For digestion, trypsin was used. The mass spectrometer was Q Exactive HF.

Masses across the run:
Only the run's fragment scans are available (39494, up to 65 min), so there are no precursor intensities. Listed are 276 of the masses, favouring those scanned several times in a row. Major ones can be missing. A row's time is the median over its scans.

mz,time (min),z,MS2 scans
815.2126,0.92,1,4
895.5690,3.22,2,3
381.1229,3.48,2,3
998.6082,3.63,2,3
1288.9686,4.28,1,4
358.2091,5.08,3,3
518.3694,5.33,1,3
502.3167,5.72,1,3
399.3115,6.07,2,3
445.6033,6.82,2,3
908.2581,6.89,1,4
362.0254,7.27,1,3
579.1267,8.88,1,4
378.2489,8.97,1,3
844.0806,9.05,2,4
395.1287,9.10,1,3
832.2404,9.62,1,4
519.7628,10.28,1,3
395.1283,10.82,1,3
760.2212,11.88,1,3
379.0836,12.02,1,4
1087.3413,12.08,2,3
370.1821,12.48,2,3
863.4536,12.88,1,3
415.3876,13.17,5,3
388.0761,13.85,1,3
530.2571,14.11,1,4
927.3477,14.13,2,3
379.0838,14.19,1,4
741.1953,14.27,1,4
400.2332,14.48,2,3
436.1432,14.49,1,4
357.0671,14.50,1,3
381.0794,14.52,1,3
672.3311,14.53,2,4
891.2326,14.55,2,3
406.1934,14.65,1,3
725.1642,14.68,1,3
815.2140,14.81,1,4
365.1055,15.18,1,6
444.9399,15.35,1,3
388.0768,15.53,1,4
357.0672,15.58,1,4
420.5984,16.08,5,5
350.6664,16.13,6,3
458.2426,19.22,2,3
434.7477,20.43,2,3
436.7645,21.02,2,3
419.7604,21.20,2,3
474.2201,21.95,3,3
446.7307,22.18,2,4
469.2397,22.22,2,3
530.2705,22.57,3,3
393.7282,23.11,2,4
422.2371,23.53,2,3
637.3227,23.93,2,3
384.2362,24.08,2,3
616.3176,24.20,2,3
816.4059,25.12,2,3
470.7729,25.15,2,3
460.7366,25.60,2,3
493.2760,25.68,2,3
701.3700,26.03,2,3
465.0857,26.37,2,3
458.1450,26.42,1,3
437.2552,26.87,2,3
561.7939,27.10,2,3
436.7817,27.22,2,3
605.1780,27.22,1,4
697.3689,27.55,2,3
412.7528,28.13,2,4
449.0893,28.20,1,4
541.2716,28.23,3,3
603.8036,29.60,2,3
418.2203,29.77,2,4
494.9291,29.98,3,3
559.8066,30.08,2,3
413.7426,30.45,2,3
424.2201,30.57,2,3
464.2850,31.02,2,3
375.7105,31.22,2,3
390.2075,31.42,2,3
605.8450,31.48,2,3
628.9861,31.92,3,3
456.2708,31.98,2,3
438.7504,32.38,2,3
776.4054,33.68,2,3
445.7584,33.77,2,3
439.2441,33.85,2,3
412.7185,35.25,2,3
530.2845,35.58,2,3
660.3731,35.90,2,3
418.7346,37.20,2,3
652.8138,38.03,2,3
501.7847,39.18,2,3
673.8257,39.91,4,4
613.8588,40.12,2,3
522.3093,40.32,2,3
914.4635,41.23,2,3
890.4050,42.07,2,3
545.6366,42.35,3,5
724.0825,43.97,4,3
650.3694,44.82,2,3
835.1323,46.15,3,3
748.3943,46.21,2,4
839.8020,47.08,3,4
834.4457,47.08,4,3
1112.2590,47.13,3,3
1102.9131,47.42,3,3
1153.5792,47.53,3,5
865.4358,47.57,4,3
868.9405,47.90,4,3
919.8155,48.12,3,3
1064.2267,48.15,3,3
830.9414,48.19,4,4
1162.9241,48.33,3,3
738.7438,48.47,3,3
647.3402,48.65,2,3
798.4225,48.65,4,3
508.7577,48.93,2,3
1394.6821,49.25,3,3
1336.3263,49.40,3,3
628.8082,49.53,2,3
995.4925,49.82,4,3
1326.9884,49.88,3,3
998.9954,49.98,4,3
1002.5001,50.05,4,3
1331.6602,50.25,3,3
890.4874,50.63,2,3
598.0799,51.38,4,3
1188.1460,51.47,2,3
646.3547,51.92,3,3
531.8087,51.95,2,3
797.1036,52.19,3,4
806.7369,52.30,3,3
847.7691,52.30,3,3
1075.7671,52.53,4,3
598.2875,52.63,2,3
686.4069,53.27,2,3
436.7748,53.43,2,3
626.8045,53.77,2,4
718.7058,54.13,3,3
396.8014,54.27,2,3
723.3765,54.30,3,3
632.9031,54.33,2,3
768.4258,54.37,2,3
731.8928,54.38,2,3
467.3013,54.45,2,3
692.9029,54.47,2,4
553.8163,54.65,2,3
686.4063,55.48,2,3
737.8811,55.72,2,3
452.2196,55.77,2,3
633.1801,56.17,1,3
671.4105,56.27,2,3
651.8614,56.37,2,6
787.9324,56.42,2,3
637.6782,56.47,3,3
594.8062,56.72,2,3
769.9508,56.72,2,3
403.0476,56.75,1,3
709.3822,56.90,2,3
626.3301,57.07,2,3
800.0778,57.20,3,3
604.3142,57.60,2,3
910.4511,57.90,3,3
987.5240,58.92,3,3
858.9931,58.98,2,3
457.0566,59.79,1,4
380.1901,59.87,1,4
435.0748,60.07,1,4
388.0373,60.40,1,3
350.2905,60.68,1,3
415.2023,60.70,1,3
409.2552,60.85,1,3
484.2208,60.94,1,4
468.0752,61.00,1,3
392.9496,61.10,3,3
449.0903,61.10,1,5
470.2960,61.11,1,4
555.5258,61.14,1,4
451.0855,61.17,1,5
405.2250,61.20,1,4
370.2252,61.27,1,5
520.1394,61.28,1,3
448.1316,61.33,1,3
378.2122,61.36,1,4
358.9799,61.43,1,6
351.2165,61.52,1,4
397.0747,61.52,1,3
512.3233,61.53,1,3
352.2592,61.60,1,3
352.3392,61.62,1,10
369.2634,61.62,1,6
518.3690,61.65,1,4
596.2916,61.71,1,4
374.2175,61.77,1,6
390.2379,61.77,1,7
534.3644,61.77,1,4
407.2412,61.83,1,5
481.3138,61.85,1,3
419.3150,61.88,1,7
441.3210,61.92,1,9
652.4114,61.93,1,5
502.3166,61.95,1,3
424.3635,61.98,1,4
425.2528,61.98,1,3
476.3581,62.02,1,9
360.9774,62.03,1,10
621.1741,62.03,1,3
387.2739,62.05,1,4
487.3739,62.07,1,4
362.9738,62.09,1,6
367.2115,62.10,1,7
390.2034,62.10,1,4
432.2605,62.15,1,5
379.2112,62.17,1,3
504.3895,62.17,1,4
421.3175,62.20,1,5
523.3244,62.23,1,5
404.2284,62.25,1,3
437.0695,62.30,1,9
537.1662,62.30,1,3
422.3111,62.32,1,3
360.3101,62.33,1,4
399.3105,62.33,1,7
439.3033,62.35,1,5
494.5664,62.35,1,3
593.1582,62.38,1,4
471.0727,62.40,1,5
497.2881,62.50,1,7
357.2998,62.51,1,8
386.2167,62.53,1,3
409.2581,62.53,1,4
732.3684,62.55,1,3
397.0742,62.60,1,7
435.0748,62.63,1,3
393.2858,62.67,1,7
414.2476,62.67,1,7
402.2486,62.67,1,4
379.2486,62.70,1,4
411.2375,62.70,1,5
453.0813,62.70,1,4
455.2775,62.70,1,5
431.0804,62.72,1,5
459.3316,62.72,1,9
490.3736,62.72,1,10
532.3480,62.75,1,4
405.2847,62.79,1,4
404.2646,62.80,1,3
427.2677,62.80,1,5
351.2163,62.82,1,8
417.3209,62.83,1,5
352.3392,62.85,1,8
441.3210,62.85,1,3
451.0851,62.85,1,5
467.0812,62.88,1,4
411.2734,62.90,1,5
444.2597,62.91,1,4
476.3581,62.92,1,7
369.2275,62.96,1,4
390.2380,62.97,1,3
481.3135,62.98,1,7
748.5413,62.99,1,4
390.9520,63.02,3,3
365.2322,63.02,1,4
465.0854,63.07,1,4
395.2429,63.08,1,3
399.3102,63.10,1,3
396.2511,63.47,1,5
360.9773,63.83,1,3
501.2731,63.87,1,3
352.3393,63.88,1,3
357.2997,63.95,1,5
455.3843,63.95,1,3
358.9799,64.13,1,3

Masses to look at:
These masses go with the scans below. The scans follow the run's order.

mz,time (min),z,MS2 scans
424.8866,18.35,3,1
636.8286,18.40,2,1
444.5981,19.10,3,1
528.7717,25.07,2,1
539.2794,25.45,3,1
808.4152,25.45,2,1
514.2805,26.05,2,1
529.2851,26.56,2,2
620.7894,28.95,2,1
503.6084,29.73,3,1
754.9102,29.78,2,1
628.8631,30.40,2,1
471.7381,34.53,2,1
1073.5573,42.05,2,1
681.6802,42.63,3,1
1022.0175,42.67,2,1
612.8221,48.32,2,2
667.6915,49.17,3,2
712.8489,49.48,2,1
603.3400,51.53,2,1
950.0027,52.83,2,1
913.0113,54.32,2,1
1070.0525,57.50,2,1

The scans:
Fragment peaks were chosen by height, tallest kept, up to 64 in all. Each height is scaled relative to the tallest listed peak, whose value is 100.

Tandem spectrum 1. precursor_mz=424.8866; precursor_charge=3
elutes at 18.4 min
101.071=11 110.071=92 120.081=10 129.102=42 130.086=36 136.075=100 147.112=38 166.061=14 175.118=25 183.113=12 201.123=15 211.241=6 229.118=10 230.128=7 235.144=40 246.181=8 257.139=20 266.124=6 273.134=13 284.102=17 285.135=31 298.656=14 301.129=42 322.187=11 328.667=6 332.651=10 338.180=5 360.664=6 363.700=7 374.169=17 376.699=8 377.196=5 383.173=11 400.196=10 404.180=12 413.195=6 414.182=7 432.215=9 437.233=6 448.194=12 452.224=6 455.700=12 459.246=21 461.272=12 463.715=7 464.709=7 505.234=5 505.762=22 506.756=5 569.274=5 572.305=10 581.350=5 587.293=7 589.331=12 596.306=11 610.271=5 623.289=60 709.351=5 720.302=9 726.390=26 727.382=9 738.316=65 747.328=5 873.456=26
Peaks accounted for: 147.112 y1 +K, 246.181 y2 +V, 461.272 y4 +NT, 589.331 y5 +Q, 726.390 y6 +H, 363.700 y6++, 873.456 y7 +F, 437.233 y7++, 505.762 y8++ +H, 587.293 y9++ +Y, 400.196 b3 +VYH, 463.715 b7++, 129.102 y1-H2O, 130.086 y1-NH3, 572.305 y5-NH3, 505.234 b8-H2O++, 235.144 a2, 183.113 int TV-H2O, 201.123 int TV, 257.139 int HF-CO, 266.124 int HQ, 273.134 int YH-CO, 285.135 int HF, 301.129 int YH, 413.195 int FHQ, 448.194 int YHF, 101.071 immonium Q, 110.071 immonium H, 120.081 immonium F, 136.075 immonium Y
Proposed sequence: VYHFHQNTVK
Confidence: 99%

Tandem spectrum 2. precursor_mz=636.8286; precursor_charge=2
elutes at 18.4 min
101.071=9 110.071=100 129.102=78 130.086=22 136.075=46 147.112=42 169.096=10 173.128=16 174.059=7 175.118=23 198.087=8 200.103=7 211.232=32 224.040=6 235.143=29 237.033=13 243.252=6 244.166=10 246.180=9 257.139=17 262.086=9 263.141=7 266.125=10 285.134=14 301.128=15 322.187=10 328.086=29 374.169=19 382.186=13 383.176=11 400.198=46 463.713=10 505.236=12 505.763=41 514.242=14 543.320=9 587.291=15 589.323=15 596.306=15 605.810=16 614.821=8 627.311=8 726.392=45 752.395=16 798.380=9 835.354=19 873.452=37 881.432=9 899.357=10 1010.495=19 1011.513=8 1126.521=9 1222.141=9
The same neutral mass as scan 1, in a different charge state and at about the same time. Recurring here: that scan's b7++, y1, y2, y5, y6, y7, y8++ and y9++.
Peaks accounted for: 147.112 y1 +K, 246.180 y2 +V, 589.323 y5 +QNT, 726.392 y6 +H, 873.452 y7 +F, 505.763 y8++ +H, 587.291 y9++ +Y, 263.141 b2 +VY, 400.198 b3 +H, 463.713 b7++, 514.242 b8++ +T, 1126.521 b9 +V, 129.102 y1-H2O, 130.086 y1-NH3, 382.186 b3-H2O, 505.236 b8-H2O++, 235.143 a2, 257.139 int HF-CO, 266.125 int HQ, 285.134 int HF, 301.128 int YH, 101.071 immonium Q, 110.071 immonium H, 136.075 immonium Y
Proposed sequence: VYHFHQNTVK
Confidence: 99%

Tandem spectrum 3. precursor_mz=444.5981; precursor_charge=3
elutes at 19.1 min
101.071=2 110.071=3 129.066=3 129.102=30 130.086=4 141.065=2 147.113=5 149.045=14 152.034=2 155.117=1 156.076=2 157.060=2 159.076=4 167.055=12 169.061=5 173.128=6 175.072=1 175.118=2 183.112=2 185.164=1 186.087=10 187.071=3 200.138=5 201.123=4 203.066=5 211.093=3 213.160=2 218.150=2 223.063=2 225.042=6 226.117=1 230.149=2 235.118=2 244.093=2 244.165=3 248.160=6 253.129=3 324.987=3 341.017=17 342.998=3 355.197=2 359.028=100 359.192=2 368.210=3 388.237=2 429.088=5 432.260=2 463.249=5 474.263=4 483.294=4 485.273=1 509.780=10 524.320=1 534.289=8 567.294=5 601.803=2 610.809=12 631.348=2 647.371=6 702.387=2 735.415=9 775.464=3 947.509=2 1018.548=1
Peaks accounted for: -
Proposed sequence: unknown

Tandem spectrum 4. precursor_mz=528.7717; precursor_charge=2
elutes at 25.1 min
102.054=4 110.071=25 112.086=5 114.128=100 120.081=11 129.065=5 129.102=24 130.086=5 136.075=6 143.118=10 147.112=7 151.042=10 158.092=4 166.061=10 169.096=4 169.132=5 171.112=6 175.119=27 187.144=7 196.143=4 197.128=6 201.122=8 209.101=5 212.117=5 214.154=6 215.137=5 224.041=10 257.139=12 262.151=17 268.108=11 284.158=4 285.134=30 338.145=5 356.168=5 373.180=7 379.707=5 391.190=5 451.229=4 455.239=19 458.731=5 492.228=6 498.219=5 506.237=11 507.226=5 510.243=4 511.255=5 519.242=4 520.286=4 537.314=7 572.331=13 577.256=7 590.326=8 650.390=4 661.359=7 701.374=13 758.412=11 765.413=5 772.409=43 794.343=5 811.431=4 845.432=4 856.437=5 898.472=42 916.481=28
Peaks accounted for: 175.119 y1 +R, 572.331 y4 +HLF, 701.374 y5 +E, 772.409 y6 +A, 455.239 y7++ +H, 285.134 b2 +FH, 356.168 b3 +A, 158.092 y1-NH3, 257.139 a2, 338.145 int HAE, 451.229 int AEHL, 102.054 immonium E, 110.071 immonium H, 112.086 immonium R-NH3, 120.081 immonium F
Proposed sequence: FHAEHLFR
Confidence: 99%

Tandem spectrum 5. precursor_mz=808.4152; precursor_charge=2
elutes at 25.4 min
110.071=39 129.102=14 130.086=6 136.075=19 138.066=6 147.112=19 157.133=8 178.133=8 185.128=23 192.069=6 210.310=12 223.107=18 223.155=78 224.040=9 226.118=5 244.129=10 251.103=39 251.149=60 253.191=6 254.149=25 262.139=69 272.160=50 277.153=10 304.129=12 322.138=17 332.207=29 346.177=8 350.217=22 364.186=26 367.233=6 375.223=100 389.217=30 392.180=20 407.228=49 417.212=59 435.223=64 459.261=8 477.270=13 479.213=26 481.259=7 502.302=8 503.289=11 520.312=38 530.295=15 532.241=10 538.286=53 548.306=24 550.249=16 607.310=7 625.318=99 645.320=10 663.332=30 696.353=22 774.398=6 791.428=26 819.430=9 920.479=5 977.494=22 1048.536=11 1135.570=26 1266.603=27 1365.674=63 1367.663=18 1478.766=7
Peaks accounted for: 819.430 y9, 920.479 y10 +T, 977.494 y11 +G, 1048.536 y12 +A, 1135.570 y13 +S, 1266.603 y14 +M, 1365.674 y15 +V, 1478.766 y16 +I, 251.149 b2 +HI, 350.217 b3 +V, 481.259 b4 +M, 696.353 b7 +SAG, 332.207 b3-H2O, 223.155 a2, 254.149 int TLG-H2O, 272.160 int TLG, 110.071 immonium H
Proposed sequence: HIVMSAGTGGTSATLGR
Confidence: 99%

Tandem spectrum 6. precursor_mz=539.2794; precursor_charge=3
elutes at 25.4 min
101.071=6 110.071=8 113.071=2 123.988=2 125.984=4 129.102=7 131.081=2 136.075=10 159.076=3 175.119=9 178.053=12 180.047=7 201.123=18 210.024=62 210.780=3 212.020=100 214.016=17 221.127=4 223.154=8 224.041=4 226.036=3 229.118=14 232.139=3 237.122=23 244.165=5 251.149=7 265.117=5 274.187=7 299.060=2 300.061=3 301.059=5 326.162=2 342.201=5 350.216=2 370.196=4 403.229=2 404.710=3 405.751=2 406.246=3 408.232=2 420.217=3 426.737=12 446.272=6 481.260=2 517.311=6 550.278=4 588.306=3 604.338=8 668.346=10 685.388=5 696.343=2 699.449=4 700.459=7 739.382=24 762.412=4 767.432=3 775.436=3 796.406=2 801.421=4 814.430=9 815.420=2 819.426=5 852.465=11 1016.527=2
Same neutral mass as scan 5, at another charge and at about the same time. Shared peaks include that scan's b2, b3, b4, b7 and y9.
Peaks accounted for: 175.119 y1 +R, 232.139 y2 +G, 446.272 y4 +TL, 517.311 y5 +A, 604.338 y6 +S, 762.412 y8 +GT, 819.426 y9 +G, 251.149 b2 +HI, 350.216 b3 +V, 481.260 b4 +M, 696.343 b7 +SAG, 801.421 y9-H2O, 550.278 b5-H2O, 223.154 a2, 110.071 immonium H
Proposed sequence: HIVMSAGTGGTSATLGR
Confidence: 90%

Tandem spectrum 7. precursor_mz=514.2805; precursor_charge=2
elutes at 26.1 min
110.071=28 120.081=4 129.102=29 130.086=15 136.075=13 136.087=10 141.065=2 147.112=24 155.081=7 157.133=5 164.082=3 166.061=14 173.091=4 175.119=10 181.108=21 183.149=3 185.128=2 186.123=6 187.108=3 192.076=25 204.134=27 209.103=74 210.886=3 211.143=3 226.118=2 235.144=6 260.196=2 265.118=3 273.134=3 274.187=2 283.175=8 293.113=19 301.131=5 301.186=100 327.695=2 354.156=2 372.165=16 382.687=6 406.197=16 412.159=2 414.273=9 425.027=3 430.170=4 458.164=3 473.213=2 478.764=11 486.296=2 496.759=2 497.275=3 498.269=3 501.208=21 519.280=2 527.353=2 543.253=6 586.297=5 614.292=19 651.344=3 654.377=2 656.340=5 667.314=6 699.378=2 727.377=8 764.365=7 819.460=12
Peaks accounted for: 147.112 y1 +K, 204.134 y2 +G, 301.186 y3 +P, 414.273 y4 +L, 527.353 y5 +I, 819.460 y7 +YE, 478.764 y8++ +H, 209.103 b2 +AH, 372.165 b3 +Y, 501.208 b4 +E, 614.292 b5 +I, 727.377 b6 +L, 129.102 y1-H2O, 130.086 y1-NH3, 186.123 y2-H2O, 187.108 y2-NH3, 283.175 y3-H2O, 354.156 b3-H2O, 181.108 a2, 473.213 a4, 586.297 a5, 699.378 a6, 155.081 int PG, 183.149 int LP-CO, 211.143 int LP, 265.118 int YE-CO, 273.134 int HY-CO, 293.113 int YE, 301.131 int HY, 406.197 int YEI, 412.159 int HYE-H2O, 430.170 int HYE, 519.280 int YEIL, 543.253 int HYEI, 110.071 immonium H, 136.075 immonium Y
Proposed sequence: AHYEILPGK
Confidence: 99%

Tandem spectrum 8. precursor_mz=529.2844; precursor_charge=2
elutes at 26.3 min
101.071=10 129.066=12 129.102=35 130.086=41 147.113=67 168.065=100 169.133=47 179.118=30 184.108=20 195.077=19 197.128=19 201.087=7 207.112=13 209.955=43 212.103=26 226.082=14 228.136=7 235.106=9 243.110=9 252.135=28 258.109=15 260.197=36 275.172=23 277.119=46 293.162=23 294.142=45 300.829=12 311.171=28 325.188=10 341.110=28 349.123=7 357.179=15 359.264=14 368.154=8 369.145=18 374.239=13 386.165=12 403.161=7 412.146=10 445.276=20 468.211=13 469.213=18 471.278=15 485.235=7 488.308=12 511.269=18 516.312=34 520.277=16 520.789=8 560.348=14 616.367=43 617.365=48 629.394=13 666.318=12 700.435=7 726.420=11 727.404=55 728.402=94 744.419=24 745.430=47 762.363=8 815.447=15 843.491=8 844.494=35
Peaks accounted for: 147.113 y1 +K, 275.172 y3 +GA, 374.239 y4 +V, 445.276 y5 +A, 516.312 y6 +A, 629.394 y7 +L, 700.435 y8 +A, 243.110 b2 +QN, 129.102 y1-H2O, 130.086 y1-NH3, 226.082 b2-NH3, 341.110 b3-NH3, 412.146 b4-NH3, 666.318 b7-H2O, 101.071 a1, 520.277 prec-H2O++
Proposed sequence: QNDALAAVGAK
Confidence: 99%

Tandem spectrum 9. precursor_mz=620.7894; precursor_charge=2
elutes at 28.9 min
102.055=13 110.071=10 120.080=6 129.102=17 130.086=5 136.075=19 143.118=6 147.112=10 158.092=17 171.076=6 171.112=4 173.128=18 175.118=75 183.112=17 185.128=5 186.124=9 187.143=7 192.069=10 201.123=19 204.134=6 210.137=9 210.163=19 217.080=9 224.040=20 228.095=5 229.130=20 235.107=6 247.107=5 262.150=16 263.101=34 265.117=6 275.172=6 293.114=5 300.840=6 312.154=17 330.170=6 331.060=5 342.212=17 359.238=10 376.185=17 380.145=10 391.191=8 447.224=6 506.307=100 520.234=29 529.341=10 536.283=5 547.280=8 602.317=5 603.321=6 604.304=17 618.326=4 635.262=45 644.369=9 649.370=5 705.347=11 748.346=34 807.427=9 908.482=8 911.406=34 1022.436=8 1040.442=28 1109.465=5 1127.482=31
Peaks accounted for: 175.118 y1 +R, 262.150 y2 +S, 391.191 y3 +E, 520.234 y4 +E, 635.262 y5 +D, 748.346 y6 +L, 911.406 y7 +Y, 1040.442 y8 +E, 1127.482 y9 +S, 201.123 b2 +LS, 158.092 y1-NH3, 1022.436 y8-H2O, 1109.465 y9-H2O, 183.112 b2-H2O, 312.154 b3-H2O, 173.128 a2, 217.080 int SE, 265.117 int EY-CO, 293.114 int EY, 380.145 int SEY, 102.055 immonium E, 136.075 immonium Y
Proposed sequence: LSEYLDEESR
Confidence: 99%

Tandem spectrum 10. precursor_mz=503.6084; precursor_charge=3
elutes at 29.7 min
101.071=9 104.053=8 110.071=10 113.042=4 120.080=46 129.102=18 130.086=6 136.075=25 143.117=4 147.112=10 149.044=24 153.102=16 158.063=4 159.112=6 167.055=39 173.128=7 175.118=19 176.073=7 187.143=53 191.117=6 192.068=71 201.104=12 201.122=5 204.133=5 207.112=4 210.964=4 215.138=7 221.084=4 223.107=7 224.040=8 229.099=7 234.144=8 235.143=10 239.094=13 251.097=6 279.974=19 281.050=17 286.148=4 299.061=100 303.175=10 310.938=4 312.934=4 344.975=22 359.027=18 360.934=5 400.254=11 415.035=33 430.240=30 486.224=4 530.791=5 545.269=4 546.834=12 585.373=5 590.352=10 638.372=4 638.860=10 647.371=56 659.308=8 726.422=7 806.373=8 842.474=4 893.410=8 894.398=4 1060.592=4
Peaks accounted for: 147.112 y1 +K, 204.133 y2 +G, 400.254 y4 +PV, 585.373 y6 +GK, 842.474 y8 +EQ, 530.791 y10++ +AF, 129.102 y1-H2O, 130.086 y1-NH3, 159.112 a2, 101.071 immonium Q, 120.080 immonium F, 136.075 immonium Y
Proposed sequence: VSYVAFEQGKPVGK
Confidence: 90%

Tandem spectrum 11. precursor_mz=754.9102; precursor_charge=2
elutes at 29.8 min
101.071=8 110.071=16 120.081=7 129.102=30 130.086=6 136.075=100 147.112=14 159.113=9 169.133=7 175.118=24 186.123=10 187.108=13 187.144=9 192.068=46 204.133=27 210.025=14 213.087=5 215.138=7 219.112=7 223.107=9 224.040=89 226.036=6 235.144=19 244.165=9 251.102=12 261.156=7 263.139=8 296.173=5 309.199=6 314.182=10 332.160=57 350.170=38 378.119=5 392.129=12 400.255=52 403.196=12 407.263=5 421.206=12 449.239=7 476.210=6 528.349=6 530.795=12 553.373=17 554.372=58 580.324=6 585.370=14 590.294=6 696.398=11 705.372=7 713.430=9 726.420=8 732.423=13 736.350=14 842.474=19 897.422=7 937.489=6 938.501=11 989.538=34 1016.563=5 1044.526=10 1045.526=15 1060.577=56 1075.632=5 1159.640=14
Same neutral mass as scan 10, at another charge and at about the same time. Recurring here: that scan's y1, y2, y4, y6, y8 and y10++.
Peaks accounted for: 147.112 y1 +K, 204.133 y2 +G, 400.255 y4 +PV, 528.349 y5 +K, 585.370 y6 +G, 713.430 y7 +Q, 842.474 y8 +E, 989.538 y9 +F, 1060.577 y10 +A, 530.795 y10++, 1159.640 y11 +V, 580.324 y11++, 705.372 y13++ +SY, 187.108 b2 +VS, 350.170 b3 +Y, 449.239 b4 +V, 129.102 y1-H2O, 130.086 y1-NH3, 186.123 y2-H2O, 696.398 y7-NH3, 332.160 b3-H2O, 159.113 a2, 219.112 int AF, 223.107 int SY-CO, 235.144 int YV-CO, 251.102 int SY, 263.139 int YV, 314.182 int QGK, 421.206 int SYVA, 476.210 int AFEQ, 101.071 immonium Q, 120.081 immonium F, 136.075 immonium Y
Proposed sequence: VSYVAFEQGKPVGK
Confidence: 99%

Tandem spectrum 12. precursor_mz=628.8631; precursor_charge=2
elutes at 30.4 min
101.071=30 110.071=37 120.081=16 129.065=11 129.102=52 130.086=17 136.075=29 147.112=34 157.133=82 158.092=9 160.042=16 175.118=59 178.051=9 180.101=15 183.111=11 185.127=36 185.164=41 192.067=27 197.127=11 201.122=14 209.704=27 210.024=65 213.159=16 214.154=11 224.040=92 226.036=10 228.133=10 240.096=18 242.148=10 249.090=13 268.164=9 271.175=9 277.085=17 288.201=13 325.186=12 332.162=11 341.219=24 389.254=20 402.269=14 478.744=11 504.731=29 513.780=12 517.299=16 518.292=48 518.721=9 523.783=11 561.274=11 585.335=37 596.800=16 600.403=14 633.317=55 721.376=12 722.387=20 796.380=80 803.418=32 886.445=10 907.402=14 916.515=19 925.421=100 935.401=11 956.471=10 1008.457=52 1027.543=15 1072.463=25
Peaks accounted for: 147.112 y1 +K, 402.269 y4 +GVV, 517.299 y5 +N[Deamidated], 803.418 y8 +GTQ, 916.515 y9 +I, 213.159 b2 +IV, 341.219 b3 +Q, 129.102 y1-H2O, 130.086 y1-NH3, 1027.543 y10-NH3, 513.780 y10-H2O++, 185.164 a2, 101.071 immonium Q
Proposed sequence: IVQIGTQN[Deamidated]GVVK
Confidence: 85%

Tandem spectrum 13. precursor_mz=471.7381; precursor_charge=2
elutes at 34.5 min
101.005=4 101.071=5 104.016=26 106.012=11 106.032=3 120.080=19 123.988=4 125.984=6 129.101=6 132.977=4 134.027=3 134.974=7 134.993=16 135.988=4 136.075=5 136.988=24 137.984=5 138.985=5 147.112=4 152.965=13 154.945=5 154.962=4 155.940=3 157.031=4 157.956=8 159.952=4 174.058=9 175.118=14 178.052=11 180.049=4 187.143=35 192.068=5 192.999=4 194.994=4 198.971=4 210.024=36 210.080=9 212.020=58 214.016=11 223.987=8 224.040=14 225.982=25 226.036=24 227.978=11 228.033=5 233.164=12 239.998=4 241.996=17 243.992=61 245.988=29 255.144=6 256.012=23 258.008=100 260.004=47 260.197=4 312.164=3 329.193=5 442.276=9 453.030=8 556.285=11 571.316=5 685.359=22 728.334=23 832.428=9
Peaks accounted for: 175.118 y1 +R, 556.285 y4 +AYF, 728.334 y6 +GD, 187.143 a2, 120.080 immonium F, 136.075 immonium Y
Proposed sequence: TIGDAYFR
Confidence: 90%

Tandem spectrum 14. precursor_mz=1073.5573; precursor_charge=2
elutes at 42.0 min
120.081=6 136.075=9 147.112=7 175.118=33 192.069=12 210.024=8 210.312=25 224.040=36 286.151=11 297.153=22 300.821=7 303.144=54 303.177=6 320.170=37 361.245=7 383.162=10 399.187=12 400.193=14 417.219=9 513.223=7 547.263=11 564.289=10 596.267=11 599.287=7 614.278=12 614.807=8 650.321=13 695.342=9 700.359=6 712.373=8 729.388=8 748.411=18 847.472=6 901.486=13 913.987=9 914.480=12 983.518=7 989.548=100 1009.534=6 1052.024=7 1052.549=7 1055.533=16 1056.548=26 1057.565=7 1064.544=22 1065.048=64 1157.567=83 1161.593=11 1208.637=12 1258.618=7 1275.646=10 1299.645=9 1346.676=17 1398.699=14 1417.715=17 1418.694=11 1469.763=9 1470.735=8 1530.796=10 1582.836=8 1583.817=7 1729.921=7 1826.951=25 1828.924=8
Peaks accounted for: 175.118 y1 +R, 303.177 y2 +Q, 564.289 y4 +FN, 748.411 y6 +AL, 847.472 y7 +V, 989.548 y9 +AA, 1161.593 y11 +GD, 1275.646 y12 +N, 1346.676 y13 +A, 1417.715 y14 +A, 1530.796 y15 +L, 1826.951 y18 +PAQ, 913.987 y18++, 320.170 b2 +YR, 417.219 b3 +P, 1157.567 b11, 614.807 b12++ +A, 1299.645 b13 +A, 650.321 b13++, 1398.699 b14 +V, 1469.763 b15 +A, 1582.836 b16 +L, 1729.921 b17 +F, 286.151 y2-NH3, 547.263 y4-NH3, 901.486 y8-NH3, 1258.618 y12-NH3, 700.359 y14-H2O++, 983.518 y19-NH3++, 303.144 b2-NH3, 400.193 b3-NH3, 599.287 b5-NH3, 712.373 b6-NH3, 1064.544 prec-H2O++, 1065.048 prec-NH3++, 297.153 int PAQ, 120.081 immonium F, 136.075 immonium Y
Proposed sequence: YRPAQLAANGDAAVALFNQR
Confidence: 99%

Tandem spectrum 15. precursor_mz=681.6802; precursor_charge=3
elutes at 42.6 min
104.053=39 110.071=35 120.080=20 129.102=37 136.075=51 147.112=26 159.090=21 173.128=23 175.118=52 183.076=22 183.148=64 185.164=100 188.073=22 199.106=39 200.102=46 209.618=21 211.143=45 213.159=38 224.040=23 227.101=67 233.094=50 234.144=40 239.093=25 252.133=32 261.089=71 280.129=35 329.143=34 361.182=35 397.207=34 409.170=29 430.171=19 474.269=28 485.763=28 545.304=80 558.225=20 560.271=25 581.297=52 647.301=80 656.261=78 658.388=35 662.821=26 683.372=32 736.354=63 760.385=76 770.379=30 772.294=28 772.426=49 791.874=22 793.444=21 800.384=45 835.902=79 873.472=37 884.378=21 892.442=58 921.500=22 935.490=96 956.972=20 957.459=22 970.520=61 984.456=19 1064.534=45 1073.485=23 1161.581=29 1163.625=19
Peaks accounted for: 147.112 y1 +K, 234.144 y2 +S, 397.207 y3 +Y, 199.106 y3++, 560.271 y4 +Y, 647.301 y5 +S, 760.385 y6 +I, 873.472 y7 +L, 970.520 y8 +P, 485.763 y8++, 213.159 b2 +LV, 770.379 b6, 129.102 y1-H2O, 984.456 b8-H2O, 185.164 a2, 430.171 int EYH, 558.225 int EYHQ, 104.053 immonium M, 110.071 immonium H, 136.075 immonium Y
Proposed sequence: LVEYHQMTAPLISYYSK
Confidence: 99%

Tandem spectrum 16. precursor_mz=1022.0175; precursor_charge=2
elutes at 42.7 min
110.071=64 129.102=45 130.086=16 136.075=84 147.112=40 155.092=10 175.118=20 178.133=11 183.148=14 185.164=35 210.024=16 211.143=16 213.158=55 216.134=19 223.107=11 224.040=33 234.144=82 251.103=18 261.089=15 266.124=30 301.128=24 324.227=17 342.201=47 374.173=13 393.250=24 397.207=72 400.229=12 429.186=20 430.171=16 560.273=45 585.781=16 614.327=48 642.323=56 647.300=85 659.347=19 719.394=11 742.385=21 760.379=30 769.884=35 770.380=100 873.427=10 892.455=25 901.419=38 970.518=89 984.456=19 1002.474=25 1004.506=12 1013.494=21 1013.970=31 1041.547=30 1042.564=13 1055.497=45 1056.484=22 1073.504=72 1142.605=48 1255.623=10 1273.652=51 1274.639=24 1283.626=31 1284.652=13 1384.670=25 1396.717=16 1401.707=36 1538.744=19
Same neutral mass as scan 15, in a different charge state and at about the same time. Shared peaks include scan 15's b6, y1, y2, y3, y4, y5, y6 and y8.
Peaks accounted for: 147.112 y1 +K, 234.144 y2 +S, 397.207 y3 +Y, 560.273 y4 +Y, 647.300 y5 +S, 760.379 y6 +I, 970.518 y8 +PL, 1041.547 y9 +A, 1142.605 y10 +T, 1273.652 y11 +M, 1401.707 y12 +Q, 1538.744 y13 +H, 769.884 y13++, 213.158 b2 +LV, 342.201 b3 +E, 642.323 b5 +YH, 770.380 b6 +Q, 901.419 b7 +M, 1002.474 b8 +T, 1073.504 b9 +A, 585.781 b10++ +P, 1283.626 b11 +L, 1396.717 b12 +I, 742.385 b13++ +S, 129.102 y1-H2O, 130.086 y1-NH3, 216.134 y2-H2O, 1255.623 y11-H2O, 1384.670 y12-NH3, 984.456 b8-H2O, 1055.497 b9-H2O, 1056.484 b9-NH3, 185.164 a2, 614.327 a5, 873.427 a7, 1013.494 prec-NH3++, 183.148 int PL-CO, 211.143 int PL, 223.107 int SY-CO, 251.103 int SY, 266.124 int HQ, 301.128 int YH, 324.227 int PLI, 429.186 int YHQ, 430.171 int EYH, 110.071 immonium H, 136.075 immonium Y
Proposed sequence: LVEYHQMTAPLISYYSK
Confidence: 99%

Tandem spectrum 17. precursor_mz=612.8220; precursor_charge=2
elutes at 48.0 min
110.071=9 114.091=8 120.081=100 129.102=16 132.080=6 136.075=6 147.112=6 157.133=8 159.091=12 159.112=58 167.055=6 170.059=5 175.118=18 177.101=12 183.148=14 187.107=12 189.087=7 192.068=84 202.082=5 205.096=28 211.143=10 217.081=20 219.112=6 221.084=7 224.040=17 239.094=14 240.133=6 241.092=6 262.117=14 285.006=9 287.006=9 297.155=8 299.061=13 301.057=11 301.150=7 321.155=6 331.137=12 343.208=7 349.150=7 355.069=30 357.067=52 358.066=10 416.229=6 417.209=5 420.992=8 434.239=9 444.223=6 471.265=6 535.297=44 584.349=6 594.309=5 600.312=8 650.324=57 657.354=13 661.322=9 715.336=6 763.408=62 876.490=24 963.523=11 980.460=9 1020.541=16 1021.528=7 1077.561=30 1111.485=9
Peaks accounted for: 175.118 y1 +R, 535.297 y4 +FNV, 650.324 y5 +D, 763.408 y6 +I, 876.490 y7 +L, 963.523 y8 +S, 1020.541 y9 +G, 1077.561 y10 +G, 205.096 b2 +FG, 262.117 b3 +G, 349.150 b4 +S, 331.137 b4-H2O, 444.223 b5-H2O, 177.101 a2, 321.155 a4, 202.082 int GGS, 120.081 immonium F
Proposed sequence: FGGSLIDFNVR
Confidence: 99%

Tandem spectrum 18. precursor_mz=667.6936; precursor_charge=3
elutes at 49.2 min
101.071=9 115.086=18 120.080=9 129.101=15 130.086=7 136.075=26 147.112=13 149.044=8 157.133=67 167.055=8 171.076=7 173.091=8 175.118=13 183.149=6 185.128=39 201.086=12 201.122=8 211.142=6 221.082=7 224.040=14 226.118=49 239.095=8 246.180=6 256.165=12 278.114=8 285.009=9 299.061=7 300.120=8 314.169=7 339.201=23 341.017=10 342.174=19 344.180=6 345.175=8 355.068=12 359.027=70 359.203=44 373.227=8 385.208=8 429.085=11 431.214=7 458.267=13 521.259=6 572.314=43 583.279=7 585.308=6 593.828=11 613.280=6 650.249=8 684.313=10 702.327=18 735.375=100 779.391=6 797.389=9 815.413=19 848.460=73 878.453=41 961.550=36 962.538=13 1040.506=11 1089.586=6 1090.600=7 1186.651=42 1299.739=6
Peaks accounted for: 175.118 y1 +R, 359.203 y3 +PS, 458.267 y4 +V, 572.314 y5 +N, 735.375 y6 +Y, 848.460 y7 +L, 961.550 y8 +I, 1089.586 y9 +Q, 1186.651 y10 +P, 593.828 y10++, 1299.739 y11 +L, 185.128 b2 +AI, 256.165 b3 +A, 385.208 b4 +E, 702.327 b7 +STE, 815.413 b8 +L, 1040.506 b10 +PQ, 342.174 y3-NH3, 585.308 y10-NH3++, 684.313 b7-H2O, 797.389 b8-H2O, 157.133 a2, 173.091 int AE-CO, 183.149 int LP-CO, 201.086 int AE, 211.142 int LP, 226.118 int PQ, 278.114 int YN, 314.169 int IAE, 339.201 int LPQ, 344.180 int TEL, 431.214 int STEL, 101.071 immonium Q, 136.075 immonium Y
Proposed sequence: AIAESTELPQILYNVPSR
Confidence: 99%

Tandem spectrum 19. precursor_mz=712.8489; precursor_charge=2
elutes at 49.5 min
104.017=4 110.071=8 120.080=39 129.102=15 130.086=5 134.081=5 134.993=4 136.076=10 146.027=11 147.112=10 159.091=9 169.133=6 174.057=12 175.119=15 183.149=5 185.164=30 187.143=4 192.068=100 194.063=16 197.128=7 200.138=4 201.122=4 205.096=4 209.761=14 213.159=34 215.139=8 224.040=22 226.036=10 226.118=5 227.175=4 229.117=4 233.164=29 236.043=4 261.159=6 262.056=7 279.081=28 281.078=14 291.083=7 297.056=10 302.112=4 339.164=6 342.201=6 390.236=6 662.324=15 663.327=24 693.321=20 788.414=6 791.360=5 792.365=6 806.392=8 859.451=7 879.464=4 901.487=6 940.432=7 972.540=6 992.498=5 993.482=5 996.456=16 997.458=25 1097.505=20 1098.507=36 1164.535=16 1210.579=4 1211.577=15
Peaks accounted for: 147.112 y1 +K, 390.236 y4 +TAA, 693.321 y6 +C[+71.0371]E, 992.498 y8 +WL, 1164.535 y10 +GD, 261.159 b2 +IF, 129.102 y1-H2O, 130.086 y1-NH3, 200.138 y2-H2O, 201.122 y2-NH3, 233.164 a2, 120.080 immonium F, 159.091 immonium W
Proposed sequence: IFGDWLC[+71.0371]ETAAK
Confidence: 90%

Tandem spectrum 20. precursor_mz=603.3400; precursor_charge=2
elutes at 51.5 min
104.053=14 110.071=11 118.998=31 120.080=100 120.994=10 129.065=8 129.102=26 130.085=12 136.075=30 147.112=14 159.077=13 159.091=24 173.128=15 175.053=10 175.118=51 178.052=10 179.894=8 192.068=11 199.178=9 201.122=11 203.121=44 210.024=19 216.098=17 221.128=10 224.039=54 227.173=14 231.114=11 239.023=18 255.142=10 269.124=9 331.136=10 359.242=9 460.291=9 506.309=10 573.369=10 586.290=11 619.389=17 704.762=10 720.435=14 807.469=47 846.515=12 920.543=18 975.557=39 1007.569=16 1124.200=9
Peaks accounted for: 175.118 y1 +R, 359.242 y3 +LA, 506.309 y4 +F, 619.389 y5 +L, 846.515 y7 +NI, 975.557 y8 +E, 231.114 b2 +MV, 203.121 a2, 104.053 immonium M, 120.080 immonium F
Proposed sequence: MVENILFLAR
Confidence: 90%

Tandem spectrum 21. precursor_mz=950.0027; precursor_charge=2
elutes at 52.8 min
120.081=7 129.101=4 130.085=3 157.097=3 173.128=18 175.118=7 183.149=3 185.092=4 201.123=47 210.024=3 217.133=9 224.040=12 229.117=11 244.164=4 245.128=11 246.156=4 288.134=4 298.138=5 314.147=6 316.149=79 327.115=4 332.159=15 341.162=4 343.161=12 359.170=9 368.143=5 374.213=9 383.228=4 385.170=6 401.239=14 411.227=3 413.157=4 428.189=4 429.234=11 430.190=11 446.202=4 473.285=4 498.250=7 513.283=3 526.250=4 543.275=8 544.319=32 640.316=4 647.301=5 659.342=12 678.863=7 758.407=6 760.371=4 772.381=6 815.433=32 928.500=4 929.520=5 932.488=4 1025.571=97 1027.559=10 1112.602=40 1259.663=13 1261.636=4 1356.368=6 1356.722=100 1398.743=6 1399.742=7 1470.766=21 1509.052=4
Peaks accounted for: 175.118 y1 +R, 246.156 y2 +A, 374.213 y3 +Q, 473.285 y4 +V, 544.319 y5 +A, 659.342 y6 +D, 758.407 y7 +V, 815.433 y8 +G, 1025.571 y10 +PI, 513.283 y10++, 1112.602 y11 +S, 1259.663 y12 +F, 1356.722 y13 +P, 678.863 y13++, 1470.766 y14 +N, 201.123 b2 +SL, 316.149 b3 +D, 429.234 b4 +I, 543.275 b5 +N, 298.138 b3-H2O, 411.227 b4-H2O, 526.250 b5-NH3, 173.128 a2, 401.239 a4, 129.101 int GV-CO, 157.097 int GV, 185.092 int SP, 217.133 int PF-CO, 229.117 int LD, 245.128 int PF, 314.147 int PFS-H2O, 332.159 int PFS, 343.161 int DIN, 359.170 int NPF, 446.202 int NPFS, 120.081 immonium F
Proposed sequence: SLDINPFSPIGVDAVQAR
Confidence: 99%

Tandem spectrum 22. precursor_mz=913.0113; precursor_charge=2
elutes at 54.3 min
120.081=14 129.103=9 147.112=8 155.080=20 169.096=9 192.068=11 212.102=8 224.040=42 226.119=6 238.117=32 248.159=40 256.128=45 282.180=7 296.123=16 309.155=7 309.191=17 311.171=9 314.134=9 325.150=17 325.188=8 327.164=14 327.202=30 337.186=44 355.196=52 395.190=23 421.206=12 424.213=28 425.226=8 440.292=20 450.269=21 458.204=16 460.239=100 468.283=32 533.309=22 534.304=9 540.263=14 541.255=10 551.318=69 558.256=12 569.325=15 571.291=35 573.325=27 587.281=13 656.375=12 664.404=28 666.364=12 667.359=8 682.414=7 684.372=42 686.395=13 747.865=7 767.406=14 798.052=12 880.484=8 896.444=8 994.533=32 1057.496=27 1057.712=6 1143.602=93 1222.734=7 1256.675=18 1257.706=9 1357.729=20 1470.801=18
Peaks accounted for: 147.112 y1 +K, 248.159 y2 +T, 460.239 y4 +PD, 573.325 y5 +L, 686.395 y6 +L, 1143.602 y10, 1256.675 y11 +I, 1357.729 y12 +T, 1470.801 y13 +L, 155.080 b2 +PG, 256.128 b3 +T, 355.196 b4 +V, 468.283 b5 +L, 569.325 b6 +T, 682.414 b7 +I, 129.103 y1-H2O, 238.117 b3-H2O, 337.186 b4-H2O, 450.269 b5-H2O, 551.318 b6-H2O, 664.404 b7-H2O, 327.202 a4, 296.123 int PDT-H2O, 309.155 int PTQ-H2O, 314.134 int PDT, 327.164 int PTQ, 458.204 int PTQM, 571.291 int PTQML, 684.372 int PTQMLL
Proposed sequence: PGTVLTIPTQMLLPDTK
Confidence: 99%

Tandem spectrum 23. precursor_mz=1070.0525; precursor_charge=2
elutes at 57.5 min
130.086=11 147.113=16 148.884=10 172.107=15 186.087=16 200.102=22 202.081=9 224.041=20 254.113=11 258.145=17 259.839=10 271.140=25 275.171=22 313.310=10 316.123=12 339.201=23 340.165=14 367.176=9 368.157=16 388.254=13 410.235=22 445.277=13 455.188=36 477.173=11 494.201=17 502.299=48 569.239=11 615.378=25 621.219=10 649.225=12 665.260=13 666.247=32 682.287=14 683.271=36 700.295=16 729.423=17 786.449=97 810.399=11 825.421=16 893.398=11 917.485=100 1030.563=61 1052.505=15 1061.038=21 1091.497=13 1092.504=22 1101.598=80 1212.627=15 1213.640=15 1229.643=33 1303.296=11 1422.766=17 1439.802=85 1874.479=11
Peaks accounted for: 147.113 y1 +K, 275.171 y2 +Q, 388.254 y3 +L, 445.277 y4 +G, 502.299 y5 +G, 615.378 y6 +L, 729.423 y7 +N, 786.449 y8 +G, 917.485 y9 +M, 1030.563 y10 +I, 1101.598 y11 +A, 1229.643 y12 +Q, 1439.802 y14 +PL, 200.102 b2 +QA, 271.140 b3 +A, 700.295 b8, 130.086 y1-NH3, 258.145 y2-NH3, 1212.627 y12-NH3, 1422.766 y14-NH3, 254.113 b3-NH3, 367.176 b4-H2O, 368.157 b4-NH3, 455.188 b5-NH3, 569.239 b7-NH3, 682.287 b8-H2O, 683.271 b8-NH3, 893.398 b10-NH3, 1092.504 b12-NH3, 172.107 a2, 1061.038 prec-H2O++, 186.087 int AN, 202.081 int NS, 316.123 int NSGG, 339.201 int PLQ, 1213.640 y12-NH3 13C
Proposed sequence: QAANSGGNPLQAIMGNLGGLQK
Confidence: 99%

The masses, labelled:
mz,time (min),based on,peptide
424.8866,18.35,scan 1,VYHFHQNTVK
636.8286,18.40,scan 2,VYHFHQNTVK
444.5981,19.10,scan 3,unknown
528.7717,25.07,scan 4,FHAEHLFR
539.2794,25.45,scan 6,HIVMSAGTGGTSATLGR
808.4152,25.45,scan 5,HIVMSAGTGGTSATLGR
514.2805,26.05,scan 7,AHYEILPGK
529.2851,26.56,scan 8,QNDALAAVGAK
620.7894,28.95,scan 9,LSEYLDEESR
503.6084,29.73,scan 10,VSYVAFEQGKPVGK
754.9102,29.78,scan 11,VSYVAFEQGKPVGK
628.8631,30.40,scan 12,IVQIGTQN[Deamidated]GVVK
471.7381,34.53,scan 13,TIGDAYFR
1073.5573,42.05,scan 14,YRPAQLAANGDAAVALFNQR
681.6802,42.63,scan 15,LVEYHQMTAPLISYYSK
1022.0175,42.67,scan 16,LVEYHQMTAPLISYYSK
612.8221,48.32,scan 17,FGGSLIDFNVR
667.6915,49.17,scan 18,AIAESTELPQILYNVPSR
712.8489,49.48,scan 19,IFGDWLC[+71.0371]ETAAK
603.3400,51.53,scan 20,MVENILFLAR
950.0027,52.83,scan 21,SLDINPFSPIGVDAVQAR
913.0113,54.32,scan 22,PGTVLTIPTQMLLPDTK
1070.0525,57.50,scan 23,QAANSGGNPLQAIMGNLGGLQK